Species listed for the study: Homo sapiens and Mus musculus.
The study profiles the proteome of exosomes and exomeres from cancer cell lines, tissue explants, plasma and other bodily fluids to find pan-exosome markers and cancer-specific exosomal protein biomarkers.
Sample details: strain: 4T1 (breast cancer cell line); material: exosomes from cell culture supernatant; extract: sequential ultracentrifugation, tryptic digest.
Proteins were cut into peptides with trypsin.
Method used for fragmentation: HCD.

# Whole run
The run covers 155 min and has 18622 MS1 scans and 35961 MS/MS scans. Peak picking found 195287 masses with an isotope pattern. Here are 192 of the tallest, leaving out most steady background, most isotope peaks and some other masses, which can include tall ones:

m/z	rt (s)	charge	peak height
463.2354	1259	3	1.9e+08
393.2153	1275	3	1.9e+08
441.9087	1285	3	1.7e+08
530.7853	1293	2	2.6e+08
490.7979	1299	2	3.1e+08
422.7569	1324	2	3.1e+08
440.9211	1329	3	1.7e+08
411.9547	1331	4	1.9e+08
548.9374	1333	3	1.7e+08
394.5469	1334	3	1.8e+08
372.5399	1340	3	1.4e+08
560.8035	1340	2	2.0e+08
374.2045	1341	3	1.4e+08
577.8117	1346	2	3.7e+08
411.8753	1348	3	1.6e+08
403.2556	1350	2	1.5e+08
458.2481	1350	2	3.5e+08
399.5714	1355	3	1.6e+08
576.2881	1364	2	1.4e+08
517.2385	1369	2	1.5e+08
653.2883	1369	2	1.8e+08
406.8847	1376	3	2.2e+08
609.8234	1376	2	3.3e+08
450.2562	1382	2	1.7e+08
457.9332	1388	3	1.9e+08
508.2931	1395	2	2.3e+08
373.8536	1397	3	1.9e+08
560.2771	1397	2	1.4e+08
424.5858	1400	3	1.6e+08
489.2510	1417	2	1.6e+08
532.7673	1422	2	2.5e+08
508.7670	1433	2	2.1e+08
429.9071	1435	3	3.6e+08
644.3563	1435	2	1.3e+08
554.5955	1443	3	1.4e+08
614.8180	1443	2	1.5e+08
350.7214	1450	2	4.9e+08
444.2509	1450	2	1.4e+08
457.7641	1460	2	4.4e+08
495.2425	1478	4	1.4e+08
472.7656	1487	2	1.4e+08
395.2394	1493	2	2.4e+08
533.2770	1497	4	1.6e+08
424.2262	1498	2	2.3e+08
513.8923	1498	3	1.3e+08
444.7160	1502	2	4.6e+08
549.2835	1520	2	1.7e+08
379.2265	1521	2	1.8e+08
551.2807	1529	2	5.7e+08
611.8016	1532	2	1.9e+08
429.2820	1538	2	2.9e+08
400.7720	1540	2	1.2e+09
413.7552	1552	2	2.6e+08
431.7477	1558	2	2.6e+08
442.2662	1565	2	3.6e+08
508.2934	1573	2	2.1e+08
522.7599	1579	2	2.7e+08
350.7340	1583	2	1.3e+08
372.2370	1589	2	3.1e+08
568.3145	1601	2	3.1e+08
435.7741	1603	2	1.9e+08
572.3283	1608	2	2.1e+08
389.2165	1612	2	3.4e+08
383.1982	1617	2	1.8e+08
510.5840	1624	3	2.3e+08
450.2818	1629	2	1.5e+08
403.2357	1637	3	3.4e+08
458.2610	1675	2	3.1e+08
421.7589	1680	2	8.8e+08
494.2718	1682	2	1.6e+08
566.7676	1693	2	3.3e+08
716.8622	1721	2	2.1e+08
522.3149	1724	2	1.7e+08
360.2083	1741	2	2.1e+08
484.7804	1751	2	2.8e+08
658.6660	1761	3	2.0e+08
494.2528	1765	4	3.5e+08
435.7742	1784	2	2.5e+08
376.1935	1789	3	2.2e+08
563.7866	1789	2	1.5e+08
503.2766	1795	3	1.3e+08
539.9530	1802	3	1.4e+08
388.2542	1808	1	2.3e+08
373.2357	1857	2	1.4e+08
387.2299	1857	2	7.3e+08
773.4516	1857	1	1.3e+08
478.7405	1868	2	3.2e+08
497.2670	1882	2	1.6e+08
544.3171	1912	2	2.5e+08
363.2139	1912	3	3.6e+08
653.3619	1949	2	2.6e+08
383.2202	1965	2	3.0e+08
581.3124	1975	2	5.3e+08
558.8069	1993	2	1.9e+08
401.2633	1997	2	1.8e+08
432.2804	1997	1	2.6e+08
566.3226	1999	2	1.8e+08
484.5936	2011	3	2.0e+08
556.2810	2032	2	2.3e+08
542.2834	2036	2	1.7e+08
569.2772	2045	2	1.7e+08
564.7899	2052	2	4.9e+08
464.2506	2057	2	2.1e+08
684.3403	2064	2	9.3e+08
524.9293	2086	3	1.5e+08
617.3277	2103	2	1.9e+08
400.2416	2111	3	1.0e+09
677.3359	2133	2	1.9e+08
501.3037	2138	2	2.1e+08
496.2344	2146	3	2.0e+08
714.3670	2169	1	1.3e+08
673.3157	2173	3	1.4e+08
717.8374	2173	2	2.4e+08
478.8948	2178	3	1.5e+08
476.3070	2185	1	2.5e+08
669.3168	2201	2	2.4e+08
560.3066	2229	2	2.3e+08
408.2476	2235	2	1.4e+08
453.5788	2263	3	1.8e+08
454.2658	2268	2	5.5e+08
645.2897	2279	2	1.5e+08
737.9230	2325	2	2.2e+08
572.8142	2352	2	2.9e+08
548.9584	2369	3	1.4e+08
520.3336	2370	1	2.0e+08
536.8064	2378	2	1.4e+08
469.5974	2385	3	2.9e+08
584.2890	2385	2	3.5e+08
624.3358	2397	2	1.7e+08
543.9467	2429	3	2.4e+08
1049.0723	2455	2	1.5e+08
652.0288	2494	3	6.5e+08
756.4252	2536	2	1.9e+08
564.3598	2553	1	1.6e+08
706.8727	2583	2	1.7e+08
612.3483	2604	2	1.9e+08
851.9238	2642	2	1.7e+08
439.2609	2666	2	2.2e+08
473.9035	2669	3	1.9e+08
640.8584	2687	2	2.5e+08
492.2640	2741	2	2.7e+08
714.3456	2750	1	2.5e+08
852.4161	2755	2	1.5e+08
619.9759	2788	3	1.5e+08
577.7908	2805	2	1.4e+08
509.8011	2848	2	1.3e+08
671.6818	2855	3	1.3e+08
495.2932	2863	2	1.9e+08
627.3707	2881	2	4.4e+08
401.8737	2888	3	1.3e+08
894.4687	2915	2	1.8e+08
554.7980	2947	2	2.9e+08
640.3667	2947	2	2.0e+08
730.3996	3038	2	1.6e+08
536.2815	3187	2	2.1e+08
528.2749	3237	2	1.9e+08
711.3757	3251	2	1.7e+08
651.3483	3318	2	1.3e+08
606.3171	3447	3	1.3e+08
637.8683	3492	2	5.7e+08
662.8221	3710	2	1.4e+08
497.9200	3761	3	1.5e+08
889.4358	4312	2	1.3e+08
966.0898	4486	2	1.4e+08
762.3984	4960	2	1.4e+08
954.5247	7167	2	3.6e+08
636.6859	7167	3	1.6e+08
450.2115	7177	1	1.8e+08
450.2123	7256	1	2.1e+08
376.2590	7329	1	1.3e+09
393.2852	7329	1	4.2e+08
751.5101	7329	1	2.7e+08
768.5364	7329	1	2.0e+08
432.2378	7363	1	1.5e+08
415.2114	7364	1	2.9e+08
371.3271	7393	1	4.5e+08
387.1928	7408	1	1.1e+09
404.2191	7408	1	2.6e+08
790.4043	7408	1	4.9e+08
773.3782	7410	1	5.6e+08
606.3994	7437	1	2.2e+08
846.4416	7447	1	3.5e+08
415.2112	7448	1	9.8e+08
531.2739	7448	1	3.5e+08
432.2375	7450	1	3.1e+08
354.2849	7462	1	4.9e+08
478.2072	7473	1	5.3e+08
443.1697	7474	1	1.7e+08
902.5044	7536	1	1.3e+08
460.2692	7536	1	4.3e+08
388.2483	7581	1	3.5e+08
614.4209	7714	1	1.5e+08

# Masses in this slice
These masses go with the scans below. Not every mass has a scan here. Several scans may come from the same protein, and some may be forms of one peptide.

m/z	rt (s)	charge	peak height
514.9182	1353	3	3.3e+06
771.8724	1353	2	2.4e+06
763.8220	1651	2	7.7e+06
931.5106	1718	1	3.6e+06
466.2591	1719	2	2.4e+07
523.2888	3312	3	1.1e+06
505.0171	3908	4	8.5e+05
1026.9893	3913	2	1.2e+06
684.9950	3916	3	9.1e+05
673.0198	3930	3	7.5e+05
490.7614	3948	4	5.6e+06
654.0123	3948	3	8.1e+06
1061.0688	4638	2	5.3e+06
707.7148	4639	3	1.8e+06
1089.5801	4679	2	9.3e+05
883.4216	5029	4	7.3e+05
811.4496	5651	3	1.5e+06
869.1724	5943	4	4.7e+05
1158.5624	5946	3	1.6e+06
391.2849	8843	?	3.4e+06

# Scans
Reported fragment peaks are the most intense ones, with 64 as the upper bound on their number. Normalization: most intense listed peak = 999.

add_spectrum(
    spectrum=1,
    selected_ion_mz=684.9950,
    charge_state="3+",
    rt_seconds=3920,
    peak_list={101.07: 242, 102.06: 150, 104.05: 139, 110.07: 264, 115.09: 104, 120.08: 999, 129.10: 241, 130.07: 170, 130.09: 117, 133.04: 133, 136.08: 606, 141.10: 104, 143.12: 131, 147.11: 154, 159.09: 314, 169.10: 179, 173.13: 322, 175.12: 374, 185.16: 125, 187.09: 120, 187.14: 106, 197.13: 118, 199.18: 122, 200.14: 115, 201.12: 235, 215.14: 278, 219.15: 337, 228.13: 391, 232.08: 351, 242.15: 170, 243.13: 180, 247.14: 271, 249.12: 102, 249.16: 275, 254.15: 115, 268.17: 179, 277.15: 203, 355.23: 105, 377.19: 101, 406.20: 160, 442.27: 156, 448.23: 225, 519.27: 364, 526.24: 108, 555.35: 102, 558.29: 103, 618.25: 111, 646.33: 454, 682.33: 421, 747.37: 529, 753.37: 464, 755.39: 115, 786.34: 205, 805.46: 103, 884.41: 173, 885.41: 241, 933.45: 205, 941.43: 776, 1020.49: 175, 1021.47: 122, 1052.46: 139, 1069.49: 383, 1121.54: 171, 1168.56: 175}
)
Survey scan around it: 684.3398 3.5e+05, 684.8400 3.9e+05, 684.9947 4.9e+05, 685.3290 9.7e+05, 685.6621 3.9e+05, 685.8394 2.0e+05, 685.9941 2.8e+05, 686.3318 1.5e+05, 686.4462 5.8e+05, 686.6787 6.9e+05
Suggested sequence: AC(+57.02)LDASPAVVQGMAYAAAMR (99%)
From: BC005685 protein (BC005685, Q99J11)
Peak labels:
m/z 101.07: Imm-Q
m/z 104.05: Imm-M
m/z 133.04: Imm-C(cam)
m/z 136.08: Imm-Y
m/z 175.12: y1
m/z 232.08: b2
m/z 268.17: internal-PAV
m/z 377.19: y3
m/z 448.23: y4
m/z 519.27: y5
m/z 618.25: b6
m/z 682.33: y6
m/z 753.37: y7
m/z 786.34: b8
m/z 884.41: y8
m/z 885.41: b9
m/z 941.43: y9
m/z 1052.46: y10-NH3
m/z 1069.49: y10
m/z 1168.56: y11

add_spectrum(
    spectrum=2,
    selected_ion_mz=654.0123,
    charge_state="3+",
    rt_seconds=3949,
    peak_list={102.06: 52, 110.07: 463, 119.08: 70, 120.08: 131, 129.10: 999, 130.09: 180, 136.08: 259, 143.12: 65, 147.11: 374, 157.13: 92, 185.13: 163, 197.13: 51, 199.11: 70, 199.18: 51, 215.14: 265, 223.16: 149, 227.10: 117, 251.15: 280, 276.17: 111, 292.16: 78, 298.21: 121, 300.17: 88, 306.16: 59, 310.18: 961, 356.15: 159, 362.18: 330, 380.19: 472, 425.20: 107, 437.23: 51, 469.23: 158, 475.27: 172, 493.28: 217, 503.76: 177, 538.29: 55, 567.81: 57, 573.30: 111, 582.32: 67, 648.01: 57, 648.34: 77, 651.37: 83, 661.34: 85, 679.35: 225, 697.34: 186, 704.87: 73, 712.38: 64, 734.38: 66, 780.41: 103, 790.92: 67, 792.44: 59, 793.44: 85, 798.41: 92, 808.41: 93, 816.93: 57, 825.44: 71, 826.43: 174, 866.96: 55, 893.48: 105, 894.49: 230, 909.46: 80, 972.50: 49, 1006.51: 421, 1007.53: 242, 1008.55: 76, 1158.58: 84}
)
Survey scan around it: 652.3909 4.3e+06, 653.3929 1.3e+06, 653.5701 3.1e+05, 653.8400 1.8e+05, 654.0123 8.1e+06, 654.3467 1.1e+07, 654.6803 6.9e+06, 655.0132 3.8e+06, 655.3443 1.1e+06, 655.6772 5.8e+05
Suggested sequence: EIHLWFKPEELIDYK (99%)
From: Nucleoside diphosphate kinase B (Nme2, Q01768)
Peak labels:
m/z 102.06: a1
m/z 110.07: Imm-H
m/z 120.08: Imm-F
m/z 129.10: y1-H2O
m/z 130.09: y1-NH3
m/z 136.08: Imm-Y
m/z 147.11: y1
m/z 199.11: internal-PE-CO
m/z 215.14: a2
m/z 223.16: internal-IH-CO
m/z 227.10: internal-PE
m/z 251.15: internal-IH
m/z 276.17: internal-FK
m/z 292.16: y2-H2O
m/z 300.17: internal-LW
m/z 310.18: y2
m/z 356.15: internal-PEE
m/z 362.18: b3-H2O
m/z 380.19: b3
m/z 425.20: y3
m/z 437.23: internal-HLW
m/z 469.23: internal-PEEL
m/z 475.27: b4-H2O
m/z 493.28: b4
m/z 503.76: y8++
m/z 538.29: y4
m/z 567.81: y9++
m/z 573.30: y13+++
m/z 582.32: internal-PEELI
m/z 648.01: parent-H2O+++
m/z 648.34: parent-NH3+++
m/z 651.37: y5
m/z 661.34: b5-H2O
m/z 679.35: b5
m/z 697.34: internal-PEELID
m/z 734.38: y11++
m/z 780.41: y6
m/z 790.92: y12++
m/z 808.41: b6-H2O
m/z 816.93: b13-H2O++
m/z 826.43: b6
m/z 909.46: y7
m/z 1006.51: y8

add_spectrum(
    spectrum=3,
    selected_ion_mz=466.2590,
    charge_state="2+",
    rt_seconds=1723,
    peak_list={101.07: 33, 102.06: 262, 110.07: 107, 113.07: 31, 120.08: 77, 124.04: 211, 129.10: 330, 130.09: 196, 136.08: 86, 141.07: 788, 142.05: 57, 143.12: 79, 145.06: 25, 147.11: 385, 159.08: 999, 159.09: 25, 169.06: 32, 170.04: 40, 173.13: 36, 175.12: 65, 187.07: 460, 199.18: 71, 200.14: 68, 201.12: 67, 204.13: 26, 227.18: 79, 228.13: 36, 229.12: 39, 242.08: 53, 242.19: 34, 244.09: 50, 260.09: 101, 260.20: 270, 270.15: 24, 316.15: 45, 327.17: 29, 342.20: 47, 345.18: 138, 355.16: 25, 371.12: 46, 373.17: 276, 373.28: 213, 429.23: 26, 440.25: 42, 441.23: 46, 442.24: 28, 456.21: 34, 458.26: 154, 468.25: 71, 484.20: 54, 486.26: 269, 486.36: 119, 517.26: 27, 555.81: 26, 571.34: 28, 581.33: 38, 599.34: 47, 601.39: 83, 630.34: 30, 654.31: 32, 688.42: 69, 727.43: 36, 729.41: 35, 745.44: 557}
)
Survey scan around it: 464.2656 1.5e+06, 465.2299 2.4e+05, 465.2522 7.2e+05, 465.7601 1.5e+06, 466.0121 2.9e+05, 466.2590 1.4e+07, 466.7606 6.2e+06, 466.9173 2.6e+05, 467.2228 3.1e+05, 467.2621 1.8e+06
Suggested sequence: GEGSDILIK (99%)
From: BC005685 protein (BC005685, Q99J11)
Peak labels:
m/z 102.06: Imm-E
m/z 129.10: y1-H2O
m/z 130.09: y1-NH3
m/z 145.06: internal-GS
m/z 147.11: y1
m/z 159.08: a2
m/z 169.06: b2-H2O
m/z 187.07: b2
m/z 199.18: internal-IL-CO
m/z 201.12: internal-DI-CO
m/z 227.18: internal-IL
m/z 229.12: internal-DI
m/z 242.08: internal-GSD-H2O
m/z 242.19: y2-H2O
m/z 244.09: b3
m/z 260.09: internal-GSD
m/z 260.20: y2
m/z 316.15: internal-SDI
m/z 342.20: internal-DIL
m/z 373.17: internal-GSDI
m/z 373.28: y3
m/z 429.23: y8-NH3++
m/z 486.36: y4
m/z 601.39: y5
m/z 654.31: b7-H2O
m/z 688.42: y6
m/z 727.43: y7-H2O
m/z 745.44: y7

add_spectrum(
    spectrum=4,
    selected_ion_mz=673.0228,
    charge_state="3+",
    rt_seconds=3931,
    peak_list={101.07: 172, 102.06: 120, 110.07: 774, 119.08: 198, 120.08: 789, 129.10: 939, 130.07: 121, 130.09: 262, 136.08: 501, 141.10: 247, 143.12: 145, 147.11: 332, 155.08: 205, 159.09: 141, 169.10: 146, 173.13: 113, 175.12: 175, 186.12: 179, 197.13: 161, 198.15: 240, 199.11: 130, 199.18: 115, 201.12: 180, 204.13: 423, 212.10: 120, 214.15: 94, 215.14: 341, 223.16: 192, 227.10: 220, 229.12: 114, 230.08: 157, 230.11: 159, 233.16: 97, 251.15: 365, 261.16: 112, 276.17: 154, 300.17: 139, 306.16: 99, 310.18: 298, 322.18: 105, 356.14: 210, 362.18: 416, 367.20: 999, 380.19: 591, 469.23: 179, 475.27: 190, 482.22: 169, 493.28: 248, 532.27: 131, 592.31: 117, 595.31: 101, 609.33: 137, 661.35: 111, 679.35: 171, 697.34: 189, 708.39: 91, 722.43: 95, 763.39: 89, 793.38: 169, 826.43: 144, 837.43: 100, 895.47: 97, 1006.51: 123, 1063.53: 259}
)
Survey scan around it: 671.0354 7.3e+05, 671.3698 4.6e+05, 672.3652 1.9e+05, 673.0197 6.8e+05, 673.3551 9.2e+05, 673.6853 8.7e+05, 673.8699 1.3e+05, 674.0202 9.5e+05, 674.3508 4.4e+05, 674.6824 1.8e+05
Against scan 2, the neutral mass is about 57.03 Da heavier. The peaks in common include that scan's b3, b4, b6, y1 and y2. Shifted by that mass, divided by the ion's charge: scan 2's y3 to 482.22, y5 to 708.39, y6 to 837.43, y8 to 1063.53, y8++ to 532.27.
Suggested sequence: EIHLWFKPEELID(+57.02)YK (65%)
From: Nucleoside diphosphate kinase B (Nme2, Q01768), if the peptide is right
Peak labels:
m/z 102.06: a1
m/z 110.07: Imm-H
m/z 120.08: Imm-F
m/z 129.10: y1-H2O
m/z 130.09: y1-NH3
m/z 136.08: Imm-Y
m/z 147.11: y1
m/z 159.09: Imm-W
m/z 199.11: internal-PE-CO
m/z 215.14: a2
m/z 223.16: internal-IH-CO
m/z 227.10: internal-PE
m/z 251.15: internal-IH
m/z 276.17: internal-FK
m/z 300.17: internal-LW
m/z 310.18: y2
m/z 356.14: internal-PEE
m/z 362.18: b3-H2O
m/z 380.19: b3
m/z 469.23: internal-PEEL
m/z 475.27: b4-H2O
m/z 482.22: y3
m/z 493.28: b4
m/z 532.27: y8++
m/z 592.31: y13+++
m/z 595.31: y4
m/z 661.35: b5-H2O
m/z 708.39: y5
m/z 826.43: b6
m/z 837.43: y6
m/z 1063.53: y8

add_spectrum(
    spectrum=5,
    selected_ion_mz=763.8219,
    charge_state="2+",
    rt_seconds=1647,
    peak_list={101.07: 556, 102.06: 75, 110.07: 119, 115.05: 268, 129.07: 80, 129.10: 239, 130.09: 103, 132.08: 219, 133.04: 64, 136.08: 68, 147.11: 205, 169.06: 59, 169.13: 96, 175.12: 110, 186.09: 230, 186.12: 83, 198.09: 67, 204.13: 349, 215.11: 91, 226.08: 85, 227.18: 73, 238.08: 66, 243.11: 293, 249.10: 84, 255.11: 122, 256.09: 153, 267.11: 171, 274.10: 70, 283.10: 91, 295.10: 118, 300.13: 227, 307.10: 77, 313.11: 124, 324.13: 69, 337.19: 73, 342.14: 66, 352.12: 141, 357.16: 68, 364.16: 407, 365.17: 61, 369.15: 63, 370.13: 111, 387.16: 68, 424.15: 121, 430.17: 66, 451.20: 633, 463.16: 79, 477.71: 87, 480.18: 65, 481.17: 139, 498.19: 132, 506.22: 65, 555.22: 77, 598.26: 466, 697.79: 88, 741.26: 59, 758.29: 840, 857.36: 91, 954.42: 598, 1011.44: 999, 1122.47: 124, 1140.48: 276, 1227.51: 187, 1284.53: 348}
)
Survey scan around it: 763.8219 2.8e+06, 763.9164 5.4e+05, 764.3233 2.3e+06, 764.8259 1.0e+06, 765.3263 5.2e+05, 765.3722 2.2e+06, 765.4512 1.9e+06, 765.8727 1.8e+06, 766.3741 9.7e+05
Suggested sequence: GGQGSEGPVC(+57.02)FSC(+57.02)GK (99%)
From: BC005685 protein (BC005685, Q99J11)
Peak labels:
m/z 101.07: Imm-Q
m/z 102.06: Imm-E
m/z 115.05: b2
m/z 129.10: y1-H2O
m/z 130.09: y1-NH3
m/z 133.04: Imm-C(cam)
m/z 147.11: y1
m/z 186.09: internal-GQ
m/z 186.12: y2-H2O
m/z 204.13: y2
m/z 215.11: a3
m/z 226.08: b3-NH3
m/z 243.11: b3
m/z 256.09: internal-GSE-H2O
m/z 274.10: internal-GSE
m/z 283.10: b4-NH3
m/z 300.13: b4
m/z 357.16: internal-PVC(+57.02)
m/z 364.16: y3
m/z 369.15: b5-H2O
m/z 370.13: b5-NH3
m/z 387.16: b5
m/z 451.20: y4
m/z 477.71: y8++
m/z 498.19: b6-H2O
m/z 506.22: y9++
m/z 555.22: b7-H2O
m/z 598.26: y5
m/z 697.79: y13-H2O++
m/z 758.29: y6
m/z 857.36: y7
m/z 954.42: y8
m/z 1011.44: y9
m/z 1122.47: y10-H2O
m/z 1140.48: y10
m/z 1227.51: y11
m/z 1284.53: y12

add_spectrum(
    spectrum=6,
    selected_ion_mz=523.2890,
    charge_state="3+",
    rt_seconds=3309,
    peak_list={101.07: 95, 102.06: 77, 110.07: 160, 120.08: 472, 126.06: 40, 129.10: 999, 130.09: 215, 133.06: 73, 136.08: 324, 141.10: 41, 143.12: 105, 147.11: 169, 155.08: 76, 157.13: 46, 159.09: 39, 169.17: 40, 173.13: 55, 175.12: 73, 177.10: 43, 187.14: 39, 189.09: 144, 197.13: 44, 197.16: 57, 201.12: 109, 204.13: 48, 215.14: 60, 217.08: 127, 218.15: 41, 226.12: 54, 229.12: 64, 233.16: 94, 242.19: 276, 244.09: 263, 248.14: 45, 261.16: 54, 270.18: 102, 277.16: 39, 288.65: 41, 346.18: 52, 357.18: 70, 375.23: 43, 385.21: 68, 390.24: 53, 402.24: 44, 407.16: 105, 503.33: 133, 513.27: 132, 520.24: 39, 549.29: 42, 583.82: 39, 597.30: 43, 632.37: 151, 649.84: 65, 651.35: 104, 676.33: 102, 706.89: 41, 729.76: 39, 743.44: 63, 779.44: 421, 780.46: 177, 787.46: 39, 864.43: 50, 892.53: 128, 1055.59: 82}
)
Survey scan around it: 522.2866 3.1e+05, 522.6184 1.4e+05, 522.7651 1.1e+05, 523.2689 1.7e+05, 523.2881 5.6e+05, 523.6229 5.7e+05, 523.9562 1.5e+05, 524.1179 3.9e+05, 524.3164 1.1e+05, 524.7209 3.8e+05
Suggested sequence: (+57.02)-VLDQYIFELSRK (75%)
From: Vitamin D-binding protein (GC, Q3MHN5, Bos taurus), a common contaminant, if the peptide is right
Peak labels:
m/z 101.07: Imm-Q
m/z 102.06: Imm-E
m/z 120.08: Imm-F
m/z 129.10: a1
m/z 130.09: y1-NH3
m/z 136.08: Imm-Y
m/z 147.11: y1
m/z 173.13: internal-LS-CO
m/z 201.12: internal-LS
m/z 229.12: internal-LD
m/z 233.16: internal-IF-CO
m/z 242.19: a2
m/z 244.09: internal-DQ
m/z 261.16: internal-IF
m/z 270.18: b2
m/z 277.16: internal-YI
m/z 357.18: internal-LDQ
m/z 385.21: b3
m/z 390.24: y3
m/z 407.16: internal-DQY
m/z 503.33: y4
m/z 513.27: b4
m/z 520.24: internal-LDQY
m/z 583.82: y9-NH3++
m/z 632.37: y5
m/z 649.84: y10++
m/z 676.33: b5
m/z 779.44: y6
m/z 892.53: y7
m/z 1055.59: y8

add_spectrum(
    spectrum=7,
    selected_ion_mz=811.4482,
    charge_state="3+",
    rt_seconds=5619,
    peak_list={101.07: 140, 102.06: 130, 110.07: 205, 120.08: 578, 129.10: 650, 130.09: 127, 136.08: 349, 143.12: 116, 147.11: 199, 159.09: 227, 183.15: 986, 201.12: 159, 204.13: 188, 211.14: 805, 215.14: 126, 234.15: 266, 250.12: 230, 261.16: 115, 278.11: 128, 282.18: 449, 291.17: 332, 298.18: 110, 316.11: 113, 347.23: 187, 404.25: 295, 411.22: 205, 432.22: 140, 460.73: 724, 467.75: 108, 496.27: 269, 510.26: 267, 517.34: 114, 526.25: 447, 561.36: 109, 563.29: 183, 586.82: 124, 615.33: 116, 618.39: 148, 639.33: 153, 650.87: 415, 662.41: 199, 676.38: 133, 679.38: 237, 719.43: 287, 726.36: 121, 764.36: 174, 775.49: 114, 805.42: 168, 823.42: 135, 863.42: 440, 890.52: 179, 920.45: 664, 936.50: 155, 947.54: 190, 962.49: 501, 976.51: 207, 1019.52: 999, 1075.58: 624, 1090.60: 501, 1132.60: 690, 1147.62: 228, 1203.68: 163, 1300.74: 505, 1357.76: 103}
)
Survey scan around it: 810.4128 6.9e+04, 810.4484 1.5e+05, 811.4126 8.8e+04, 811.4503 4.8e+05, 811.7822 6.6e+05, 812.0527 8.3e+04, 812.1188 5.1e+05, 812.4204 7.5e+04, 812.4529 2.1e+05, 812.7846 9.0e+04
Suggested sequence: (+57.02)-VPTAHLEDVLPLAEDITTILSK (40%); alternatively VPTAH(+57.02)LEDVLPLAEDITTILSK (30%)
From: Vitamin D-binding protein (GC, Q3MHN5, Bos taurus), a common contaminant, if the peptide is right
Peak labels, taking the likeliest candidate:
m/z 102.06: Imm-E
m/z 110.07: Imm-H
m/z 129.10: a1
m/z 130.09: y1-NH3
m/z 147.11: y1
m/z 183.15: internal-LP-CO
m/z 201.12: internal-LS
m/z 211.14: internal-LP
m/z 215.14: internal-IT
m/z 234.15: y2
m/z 282.18: internal-PLA
m/z 316.11: internal-AED
m/z 347.23: y3
m/z 411.22: internal-PLAE
m/z 460.73: b8++
m/z 510.26: b9++
m/z 561.36: y5
m/z 563.29: b5
m/z 615.33: b11++
m/z 639.33: internal-PLAEDI
m/z 650.87: y12++
m/z 662.41: y6
m/z 676.38: b6
m/z 775.49: y7
m/z 805.42: b7
m/z 890.52: y8
m/z 920.45: b8
m/z 1019.52: b9
m/z 1090.60: y10
m/z 1132.60: b10
m/z 1203.68: y11
m/z 1300.74: y12

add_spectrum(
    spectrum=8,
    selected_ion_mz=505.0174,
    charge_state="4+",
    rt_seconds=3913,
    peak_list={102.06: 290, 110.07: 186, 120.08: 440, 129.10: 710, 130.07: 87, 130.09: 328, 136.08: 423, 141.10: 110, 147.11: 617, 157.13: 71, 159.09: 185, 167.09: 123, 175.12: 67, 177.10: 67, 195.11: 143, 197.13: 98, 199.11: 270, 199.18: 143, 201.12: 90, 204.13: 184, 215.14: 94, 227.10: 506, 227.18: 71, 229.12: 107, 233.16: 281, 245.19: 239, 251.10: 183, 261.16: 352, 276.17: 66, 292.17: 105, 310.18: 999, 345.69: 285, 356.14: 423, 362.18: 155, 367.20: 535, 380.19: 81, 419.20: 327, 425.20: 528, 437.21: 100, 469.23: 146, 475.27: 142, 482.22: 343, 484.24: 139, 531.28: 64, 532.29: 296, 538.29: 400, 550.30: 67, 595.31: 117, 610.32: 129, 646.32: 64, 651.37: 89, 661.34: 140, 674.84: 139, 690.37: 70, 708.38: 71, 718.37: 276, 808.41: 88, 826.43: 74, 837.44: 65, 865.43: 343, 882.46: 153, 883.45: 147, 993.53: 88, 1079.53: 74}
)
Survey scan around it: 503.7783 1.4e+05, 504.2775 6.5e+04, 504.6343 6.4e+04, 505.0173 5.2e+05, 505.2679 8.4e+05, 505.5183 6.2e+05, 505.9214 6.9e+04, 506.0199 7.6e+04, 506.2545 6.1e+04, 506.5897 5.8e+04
Suggested sequence: EIH(+57.02)LWFKPEELIDYK (35%); alternatively (+57.02)-EIHLWFKPEELIDYK (15%); alternatively E(+57.02)IHLWFKPEELIDYK (10%)
From: Nucleoside diphosphate kinase B (Nme2, Q01768), if the peptide is right
Peak labels, taking the likeliest candidate:
m/z 102.06: a1
m/z 110.07: Imm-H
m/z 120.08: Imm-F
m/z 129.10: y1-H2O
m/z 130.09: y1-NH3
m/z 136.08: Imm-Y
m/z 147.11: y1
m/z 159.09: Imm-W
m/z 199.11: internal-PE-CO
m/z 199.18: internal-LI-CO
m/z 201.12: internal-ID-CO
m/z 215.14: a2
m/z 227.10: internal-PE
m/z 227.18: internal-LI
m/z 229.12: internal-ID
m/z 276.17: internal-FK
m/z 292.17: y2-H2O
m/z 310.18: y2
m/z 356.14: internal-PEE
m/z 419.20: b3-H2O
m/z 425.20: y3
m/z 437.21: b3
m/z 469.23: internal-PEEL
m/z 484.24: internal-KPEE
m/z 532.29: b4-H2O
m/z 538.29: y4
m/z 550.30: b4
m/z 610.32: b9-H2O++
m/z 651.37: y5
m/z 674.84: b10-H2O++
m/z 718.37: b5-H2O
m/z 865.43: b6-H2O
m/z 883.45: b6
m/z 993.53: b7-H2O

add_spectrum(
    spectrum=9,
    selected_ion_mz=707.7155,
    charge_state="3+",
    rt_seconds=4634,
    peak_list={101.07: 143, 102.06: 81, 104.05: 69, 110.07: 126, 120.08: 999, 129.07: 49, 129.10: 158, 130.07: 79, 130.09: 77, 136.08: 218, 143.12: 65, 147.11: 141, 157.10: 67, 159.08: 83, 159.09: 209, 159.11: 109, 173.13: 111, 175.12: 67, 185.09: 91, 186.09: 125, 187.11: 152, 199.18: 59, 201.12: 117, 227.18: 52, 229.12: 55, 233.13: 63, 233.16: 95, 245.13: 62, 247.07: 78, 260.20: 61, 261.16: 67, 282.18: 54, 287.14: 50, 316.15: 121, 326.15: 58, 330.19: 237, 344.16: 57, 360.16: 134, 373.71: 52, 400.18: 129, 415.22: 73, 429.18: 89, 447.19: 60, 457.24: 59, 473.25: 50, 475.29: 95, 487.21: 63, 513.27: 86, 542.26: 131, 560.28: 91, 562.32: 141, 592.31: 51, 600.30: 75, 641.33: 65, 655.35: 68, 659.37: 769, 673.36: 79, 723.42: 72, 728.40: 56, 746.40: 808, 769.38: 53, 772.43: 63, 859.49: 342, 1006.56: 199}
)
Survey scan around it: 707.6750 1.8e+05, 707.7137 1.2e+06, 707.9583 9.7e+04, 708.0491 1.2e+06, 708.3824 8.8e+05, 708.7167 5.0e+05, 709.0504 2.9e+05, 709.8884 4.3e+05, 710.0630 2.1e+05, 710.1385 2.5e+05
Suggested sequence: VSLDMLLGTGQFLSPSSQIK (99%)
From: BC005685 protein (BC005685, Q99J11)
Peak labels:
m/z 101.07: Imm-Q
m/z 104.05: Imm-M
m/z 120.08: Imm-F
m/z 129.10: y1-H2O
m/z 130.09: y1-NH3
m/z 147.11: y1
m/z 157.10: internal-SP-CO
m/z 159.08: internal-GT
m/z 159.11: a2
m/z 173.13: internal-SL-CO
m/z 185.09: internal-SP
m/z 186.09: internal-GQ
m/z 187.11: b2
m/z 199.18: internal-LL-CO
m/z 201.12: internal-SL
m/z 227.18: internal-LL
m/z 229.12: internal-LD
m/z 233.16: internal-FL-CO
m/z 245.13: internal-ML
m/z 247.07: internal-DM
m/z 260.20: y2
m/z 261.16: internal-FL
m/z 282.18: b3-H2O
m/z 287.14: internal-TGQ
m/z 316.15: internal-SLD
m/z 330.19: y6++
m/z 344.16: internal-GTGQ
m/z 360.16: internal-LDM
m/z 373.71: y7++
m/z 400.18: internal-PSSQ
m/z 415.22: b4
m/z 447.19: internal-SLDM
m/z 475.29: y4
m/z 513.27: internal-PSSQI
m/z 562.32: y5
m/z 641.33: b6-H2O
m/z 659.37: y6
m/z 728.40: y7-H2O
m/z 746.40: y7
m/z 772.43: b7
m/z 859.49: y8
m/z 1006.56: y9

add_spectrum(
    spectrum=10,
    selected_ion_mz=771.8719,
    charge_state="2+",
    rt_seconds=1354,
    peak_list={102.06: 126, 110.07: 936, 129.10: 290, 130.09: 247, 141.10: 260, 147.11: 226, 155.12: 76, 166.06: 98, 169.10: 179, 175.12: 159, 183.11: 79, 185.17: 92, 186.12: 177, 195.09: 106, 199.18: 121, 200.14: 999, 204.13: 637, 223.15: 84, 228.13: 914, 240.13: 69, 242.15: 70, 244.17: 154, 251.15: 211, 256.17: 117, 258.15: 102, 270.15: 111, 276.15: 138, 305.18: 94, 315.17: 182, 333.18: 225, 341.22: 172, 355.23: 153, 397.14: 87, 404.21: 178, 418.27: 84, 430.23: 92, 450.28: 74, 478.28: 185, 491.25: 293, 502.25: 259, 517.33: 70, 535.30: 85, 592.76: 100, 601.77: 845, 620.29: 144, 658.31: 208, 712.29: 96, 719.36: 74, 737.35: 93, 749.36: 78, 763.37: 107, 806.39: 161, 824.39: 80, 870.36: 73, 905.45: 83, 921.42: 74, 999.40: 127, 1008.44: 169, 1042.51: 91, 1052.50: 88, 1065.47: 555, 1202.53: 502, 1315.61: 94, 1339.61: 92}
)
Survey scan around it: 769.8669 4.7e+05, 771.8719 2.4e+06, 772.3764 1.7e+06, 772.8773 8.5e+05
Suggested sequence: NIIHGSDSVESAE(+57.02)K (60%); alternatively NIIHGSDSVESAEK(+57.02) (15%)
From: Nucleoside diphosphate kinase B (Nme2, Q01768) (or a close relative), if the peptide is right
Peak labels, taking the likeliest candidate:
m/z 102.06: Imm-E
m/z 110.07: Imm-H
m/z 129.10: y1-H2O
m/z 130.09: y1-NH3
m/z 147.11: y1
m/z 195.09: internal-HG
m/z 200.14: a2
m/z 223.15: internal-IH-CO
m/z 228.13: b2
m/z 251.15: internal-IH
m/z 315.17: y2-H2O
m/z 333.18: y2
m/z 404.21: y3
m/z 450.28: a4
m/z 478.28: b4
m/z 491.25: y4
m/z 535.30: b5
m/z 592.76: y11-H2O++
m/z 601.77: y11++
m/z 620.29: y5
m/z 658.31: y12++
m/z 719.36: y6
m/z 737.35: b7
m/z 806.39: y7
m/z 824.39: b8
m/z 905.45: b9-H2O
m/z 921.42: y8
m/z 1008.44: y9
m/z 1052.50: b10
m/z 1065.47: y10
m/z 1202.53: y11
m/z 1315.61: y12

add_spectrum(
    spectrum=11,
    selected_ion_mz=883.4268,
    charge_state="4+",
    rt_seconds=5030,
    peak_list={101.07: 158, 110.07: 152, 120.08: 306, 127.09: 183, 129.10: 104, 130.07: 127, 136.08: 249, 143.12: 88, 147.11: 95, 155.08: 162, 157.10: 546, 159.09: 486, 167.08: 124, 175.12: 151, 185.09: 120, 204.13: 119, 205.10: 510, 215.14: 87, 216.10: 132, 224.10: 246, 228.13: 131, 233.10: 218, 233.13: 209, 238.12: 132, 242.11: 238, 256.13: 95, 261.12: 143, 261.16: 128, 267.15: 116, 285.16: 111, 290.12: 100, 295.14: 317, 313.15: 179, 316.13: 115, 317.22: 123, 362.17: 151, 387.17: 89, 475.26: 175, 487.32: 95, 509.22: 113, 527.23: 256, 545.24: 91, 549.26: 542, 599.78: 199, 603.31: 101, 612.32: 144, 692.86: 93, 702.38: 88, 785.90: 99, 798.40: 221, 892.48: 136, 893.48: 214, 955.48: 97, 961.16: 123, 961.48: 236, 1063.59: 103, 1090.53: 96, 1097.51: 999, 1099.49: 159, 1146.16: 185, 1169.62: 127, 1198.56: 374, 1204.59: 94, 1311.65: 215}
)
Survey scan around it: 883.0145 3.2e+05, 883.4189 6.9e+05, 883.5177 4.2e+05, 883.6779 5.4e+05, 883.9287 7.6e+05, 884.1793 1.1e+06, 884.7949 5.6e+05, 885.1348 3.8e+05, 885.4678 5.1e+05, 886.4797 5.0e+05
Suggested sequence: unknown

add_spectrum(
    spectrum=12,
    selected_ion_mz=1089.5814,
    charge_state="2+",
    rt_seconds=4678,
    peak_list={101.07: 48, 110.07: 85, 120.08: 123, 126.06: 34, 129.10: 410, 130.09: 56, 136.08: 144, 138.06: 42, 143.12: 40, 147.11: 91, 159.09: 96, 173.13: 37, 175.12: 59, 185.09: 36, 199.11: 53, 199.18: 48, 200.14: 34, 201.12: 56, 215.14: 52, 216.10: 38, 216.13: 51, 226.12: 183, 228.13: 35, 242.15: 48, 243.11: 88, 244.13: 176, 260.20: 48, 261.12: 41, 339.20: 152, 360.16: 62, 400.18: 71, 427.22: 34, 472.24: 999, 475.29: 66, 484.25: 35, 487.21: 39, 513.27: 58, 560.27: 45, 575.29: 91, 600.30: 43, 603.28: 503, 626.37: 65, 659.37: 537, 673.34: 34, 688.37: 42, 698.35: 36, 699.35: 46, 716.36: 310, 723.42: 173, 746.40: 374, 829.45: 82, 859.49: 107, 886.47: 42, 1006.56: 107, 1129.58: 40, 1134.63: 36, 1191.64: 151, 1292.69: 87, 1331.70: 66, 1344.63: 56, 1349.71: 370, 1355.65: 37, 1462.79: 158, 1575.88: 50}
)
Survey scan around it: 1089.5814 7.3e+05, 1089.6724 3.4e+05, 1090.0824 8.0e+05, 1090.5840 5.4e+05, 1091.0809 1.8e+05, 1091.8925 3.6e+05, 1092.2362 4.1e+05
Compared with scan 9, this peptide measures about 57.02 Da heavier. Recurring here: that scan's y1, y2, y4, y6, y7, y8 and y9. Moved by the same mass: that scan's b2 to 244.13, b4 to 472.24, b7 to 829.45.
Suggested sequence: (+57.02)-VSLDMLLGTGQFLSPSSQIK (70%)
From: BC005685 protein (BC005685, Q99J11), if the peptide is right
Peak labels:
m/z 101.07: Imm-Q
m/z 120.08: Imm-F
m/z 129.10: a1
m/z 130.09: y1-NH3
m/z 147.11: y1
m/z 173.13: internal-SL-CO
m/z 185.09: internal-SP
m/z 201.12: internal-SL
m/z 216.10: internal-SQ
m/z 216.13: a2
m/z 226.12: b2-H2O
m/z 242.15: internal-QI
m/z 244.13: b2
m/z 260.20: y2
m/z 339.20: b3-H2O
m/z 360.16: internal-LDM
m/z 400.18: internal-PSSQ
m/z 472.24: b4
m/z 475.29: y4
m/z 513.27: internal-PSSQI
m/z 575.29: a5
m/z 603.28: b5
m/z 659.37: y6
m/z 688.37: a6
m/z 716.36: b6
m/z 746.40: y7
m/z 829.45: b7
m/z 859.49: y8
m/z 886.47: b8
m/z 1006.56: y9
m/z 1191.64: y11
m/z 1292.69: y12
m/z 1331.70: y13-H2O
m/z 1349.71: y13
m/z 1462.79: y14
m/z 1575.88: y15

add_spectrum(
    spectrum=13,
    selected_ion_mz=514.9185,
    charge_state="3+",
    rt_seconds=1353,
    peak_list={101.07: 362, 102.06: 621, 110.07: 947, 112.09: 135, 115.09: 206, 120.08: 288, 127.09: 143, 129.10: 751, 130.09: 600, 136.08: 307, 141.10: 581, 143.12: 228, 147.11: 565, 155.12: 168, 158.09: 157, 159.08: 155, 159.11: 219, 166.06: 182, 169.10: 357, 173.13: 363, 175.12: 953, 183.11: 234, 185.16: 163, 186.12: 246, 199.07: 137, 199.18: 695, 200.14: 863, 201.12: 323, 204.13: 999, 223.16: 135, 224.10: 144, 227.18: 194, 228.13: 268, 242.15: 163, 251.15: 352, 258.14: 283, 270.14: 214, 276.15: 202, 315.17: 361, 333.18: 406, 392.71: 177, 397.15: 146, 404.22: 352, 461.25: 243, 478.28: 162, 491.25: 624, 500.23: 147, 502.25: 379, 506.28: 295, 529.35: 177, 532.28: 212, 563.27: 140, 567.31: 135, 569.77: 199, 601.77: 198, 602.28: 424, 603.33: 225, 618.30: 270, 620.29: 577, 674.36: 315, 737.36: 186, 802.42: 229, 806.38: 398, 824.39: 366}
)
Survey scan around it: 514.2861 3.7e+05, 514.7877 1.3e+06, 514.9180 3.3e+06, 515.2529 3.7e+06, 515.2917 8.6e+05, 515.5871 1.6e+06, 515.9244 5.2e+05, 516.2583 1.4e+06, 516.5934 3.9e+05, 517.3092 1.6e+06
Suggested sequence: NIIHGSDSVESAE(+57.02)K (70%)
From: Nucleoside diphosphate kinase B (Nme2, Q01768) (or a close relative), if the peptide is right
Peak labels:
m/z 102.06: Imm-E
m/z 110.07: Imm-H
m/z 129.10: y1-H2O
m/z 130.09: y1-NH3
m/z 147.11: y1
m/z 200.14: a2
m/z 228.13: b2
m/z 315.17: y2-H2O
m/z 333.18: y2
m/z 397.15: internal-HGSD
m/z 404.22: y3
m/z 461.25: b4-NH3
m/z 478.28: b4
m/z 491.25: y4
m/z 601.77: y11++
m/z 602.28: y5-H2O
m/z 620.29: y5
m/z 737.36: b7
m/z 824.39: b8

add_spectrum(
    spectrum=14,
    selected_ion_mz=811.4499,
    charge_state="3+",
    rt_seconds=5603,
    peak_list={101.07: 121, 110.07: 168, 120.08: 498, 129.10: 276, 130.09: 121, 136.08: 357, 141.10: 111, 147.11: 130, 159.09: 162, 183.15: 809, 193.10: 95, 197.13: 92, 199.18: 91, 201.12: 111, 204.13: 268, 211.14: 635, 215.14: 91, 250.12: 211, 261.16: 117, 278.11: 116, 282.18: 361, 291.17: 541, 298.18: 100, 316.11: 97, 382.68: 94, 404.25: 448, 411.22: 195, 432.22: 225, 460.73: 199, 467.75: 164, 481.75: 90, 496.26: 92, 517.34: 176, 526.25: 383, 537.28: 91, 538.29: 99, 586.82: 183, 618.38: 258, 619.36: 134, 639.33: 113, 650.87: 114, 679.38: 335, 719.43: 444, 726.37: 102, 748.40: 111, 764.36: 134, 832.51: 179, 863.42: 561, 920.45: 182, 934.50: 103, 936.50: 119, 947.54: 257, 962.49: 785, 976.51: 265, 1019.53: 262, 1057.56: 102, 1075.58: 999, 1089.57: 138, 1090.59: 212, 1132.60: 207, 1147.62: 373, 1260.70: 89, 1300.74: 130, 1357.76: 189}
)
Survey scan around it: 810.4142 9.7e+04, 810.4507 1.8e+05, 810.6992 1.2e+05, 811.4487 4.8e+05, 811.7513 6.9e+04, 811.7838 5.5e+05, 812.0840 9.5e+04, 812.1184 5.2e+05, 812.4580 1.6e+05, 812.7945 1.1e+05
Suggested sequence: unidentified

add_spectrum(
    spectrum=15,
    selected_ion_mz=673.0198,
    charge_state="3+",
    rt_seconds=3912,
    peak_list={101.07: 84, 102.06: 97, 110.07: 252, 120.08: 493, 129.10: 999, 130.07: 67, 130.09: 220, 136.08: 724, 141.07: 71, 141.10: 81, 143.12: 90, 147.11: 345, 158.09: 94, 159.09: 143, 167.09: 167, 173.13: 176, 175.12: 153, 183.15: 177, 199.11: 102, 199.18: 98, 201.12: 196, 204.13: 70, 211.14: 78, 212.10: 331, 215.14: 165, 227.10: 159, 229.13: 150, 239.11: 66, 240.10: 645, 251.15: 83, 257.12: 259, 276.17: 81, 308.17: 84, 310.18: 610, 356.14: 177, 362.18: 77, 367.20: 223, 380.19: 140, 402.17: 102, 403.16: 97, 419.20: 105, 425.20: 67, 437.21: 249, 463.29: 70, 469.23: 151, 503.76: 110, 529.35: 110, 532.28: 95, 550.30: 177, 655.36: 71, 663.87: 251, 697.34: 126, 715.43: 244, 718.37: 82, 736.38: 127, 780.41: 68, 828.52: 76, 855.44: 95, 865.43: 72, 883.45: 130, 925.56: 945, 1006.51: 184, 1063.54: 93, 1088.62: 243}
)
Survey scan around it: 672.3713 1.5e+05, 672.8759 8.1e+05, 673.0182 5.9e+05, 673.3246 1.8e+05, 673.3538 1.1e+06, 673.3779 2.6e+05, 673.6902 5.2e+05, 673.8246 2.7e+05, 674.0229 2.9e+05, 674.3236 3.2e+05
Suggested sequence: (+57.02)-EIHLWFKPEELIDYK (40%); alternatively EIH(+57.02)LWFKPEELIDYK (25%); alternatively E(+57.02)IHLWFKPEELIDYK (5%)
From: Nucleoside diphosphate kinase B (Nme2, Q01768), if the peptide is right
Peak labels, taking the likeliest candidate:
m/z 102.06: Imm-E
m/z 110.07: Imm-H
m/z 120.08: Imm-F
m/z 129.10: y1-H2O
m/z 130.09: y1-NH3
m/z 136.08: Imm-Y
m/z 147.11: y1
m/z 159.09: Imm-W
m/z 310.18: y2
m/z 356.14: internal-PEE
m/z 419.20: b3-H2O
m/z 425.20: y3
m/z 437.21: b3
m/z 469.23: internal-PEEL
m/z 503.76: y8++
m/z 532.28: b4-H2O
m/z 550.30: b4
m/z 697.34: internal-PEELID
m/z 718.37: b5-H2O
m/z 736.38: b5
m/z 780.41: y6
m/z 865.43: b6-H2O
m/z 883.45: b6
m/z 1006.51: y8

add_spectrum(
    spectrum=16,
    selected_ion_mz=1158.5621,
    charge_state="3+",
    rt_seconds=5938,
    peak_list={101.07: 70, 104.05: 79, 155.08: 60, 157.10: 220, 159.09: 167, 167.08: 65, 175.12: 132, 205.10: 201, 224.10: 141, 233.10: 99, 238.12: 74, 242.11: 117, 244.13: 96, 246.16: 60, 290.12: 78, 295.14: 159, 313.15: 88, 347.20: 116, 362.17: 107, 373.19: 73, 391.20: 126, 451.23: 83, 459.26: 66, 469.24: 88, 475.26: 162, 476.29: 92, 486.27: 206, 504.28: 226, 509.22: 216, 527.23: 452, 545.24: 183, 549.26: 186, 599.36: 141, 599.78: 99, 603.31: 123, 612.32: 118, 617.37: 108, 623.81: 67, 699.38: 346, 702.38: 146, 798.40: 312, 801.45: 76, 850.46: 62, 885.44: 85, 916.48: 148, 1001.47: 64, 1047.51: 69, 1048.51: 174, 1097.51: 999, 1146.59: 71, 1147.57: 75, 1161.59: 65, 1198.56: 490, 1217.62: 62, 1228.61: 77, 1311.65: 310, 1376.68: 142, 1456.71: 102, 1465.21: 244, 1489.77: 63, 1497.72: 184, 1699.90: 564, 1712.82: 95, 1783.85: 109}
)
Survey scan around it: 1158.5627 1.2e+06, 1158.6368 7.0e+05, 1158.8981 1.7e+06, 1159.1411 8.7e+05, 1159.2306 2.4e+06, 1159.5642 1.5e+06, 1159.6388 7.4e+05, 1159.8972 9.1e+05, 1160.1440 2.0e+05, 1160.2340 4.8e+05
Suggested sequence: TMGPSAPYTLQVVDMVASQWLTPSDWHQTAR (99%)
From: BC005685 protein (BC005685, Q99J11)
Peak labels:
m/z 101.07: Imm-Q
m/z 104.05: Imm-M
m/z 155.08: internal-GP
m/z 159.09: Imm-W
m/z 175.12: y1
m/z 205.10: a2
m/z 224.10: internal-GPS-H2O
m/z 233.10: b2
m/z 242.11: internal-GPS
m/z 246.16: y2
m/z 290.12: b3
m/z 313.15: internal-GPSA
m/z 347.20: y3
m/z 362.17: internal-PYT
m/z 475.26: y4
m/z 527.23: b6-H2O
m/z 545.24: b6
m/z 549.26: y9++
m/z 599.78: y10++
m/z 603.31: internal-PYTLQ
m/z 612.32: y5
m/z 702.38: internal-PYTLQV
m/z 798.40: y6
m/z 1001.47: b10-H2O
m/z 1097.51: y9
m/z 1198.56: y10
m/z 1228.61: b12-H2O
m/z 1311.65: y11
m/z 1456.71: y25-NH3++
m/z 1465.21: y25++
m/z 1497.72: y12
m/z 1712.82: y14
m/z 1783.85: y15

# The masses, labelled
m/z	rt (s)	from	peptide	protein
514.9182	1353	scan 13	NIIHGSDSVESAE(+57.02)K (uncertain)	Nme2 (or a close relative), if the peptide is right
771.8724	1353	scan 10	NIIHGSDSVESAE(+57.02)K (uncertain)	Nme2 (or a close relative), if the peptide is right
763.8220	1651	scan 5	GGQGSEGPVC(+57.02)FSC(+57.02)GK	BC005685 protein (Q99J11)
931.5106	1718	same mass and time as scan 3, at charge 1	GEGSDILIK	BC005685 protein (Q99J11)
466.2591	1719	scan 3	GEGSDILIK	BC005685 protein (Q99J11)
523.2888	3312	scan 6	(+57.02)-VLDQYIFELSRK (uncertain)	GC of Bos taurus, a contaminant, if the peptide is right
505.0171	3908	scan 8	EIH(+57.02)LWFKPEELIDYK (only a guess)	Nme2, if the peptide is right
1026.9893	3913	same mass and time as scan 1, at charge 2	AC(+57.02)LDASPAVVQGMAYAAAMR	BC005685 protein (Q99J11)
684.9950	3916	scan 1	AC(+57.02)LDASPAVVQGMAYAAAMR	BC005685 protein (Q99J11)
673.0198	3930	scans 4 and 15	EIHLWFKPEELID(+57.02)YK (uncertain)	Nme2, if the peptide is right
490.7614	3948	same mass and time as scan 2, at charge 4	EIHLWFKPEELIDYK	Nme2
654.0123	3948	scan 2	EIHLWFKPEELIDYK	Nme2
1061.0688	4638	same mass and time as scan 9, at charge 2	VSLDMLLGTGQFLSPSSQIK	BC005685 protein (Q99J11)
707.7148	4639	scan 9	VSLDMLLGTGQFLSPSSQIK	BC005685 protein (Q99J11)
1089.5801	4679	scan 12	(+57.02)-VSLDMLLGTGQFLSPSSQIK (uncertain)	BC005685 protein (Q99J11), if the peptide is right
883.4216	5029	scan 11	unknown	-
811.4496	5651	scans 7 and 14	(+57.02)-VPTAHLEDVLPLAEDITTILSK (only a guess)	GC of Bos taurus, a contaminant, if the peptide is right
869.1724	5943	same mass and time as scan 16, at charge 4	TMGPSAPYTLQVVDMVASQWLTPSDWHQTAR	BC005685 protein (Q99J11)
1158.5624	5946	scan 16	TMGPSAPYTLQVVDMVASQWLTPSDWHQTAR	BC005685 protein (Q99J11)
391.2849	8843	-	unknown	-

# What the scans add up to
- Scans 1, 3, 5, 9 and 16: 5 peptides of BC005685 protein (BC005685, Q99J11). These scans cover residues 115-145, 179-198, 257-265, 295-314 and 331-345 of its 404 residues. Scan 12 may belong here too.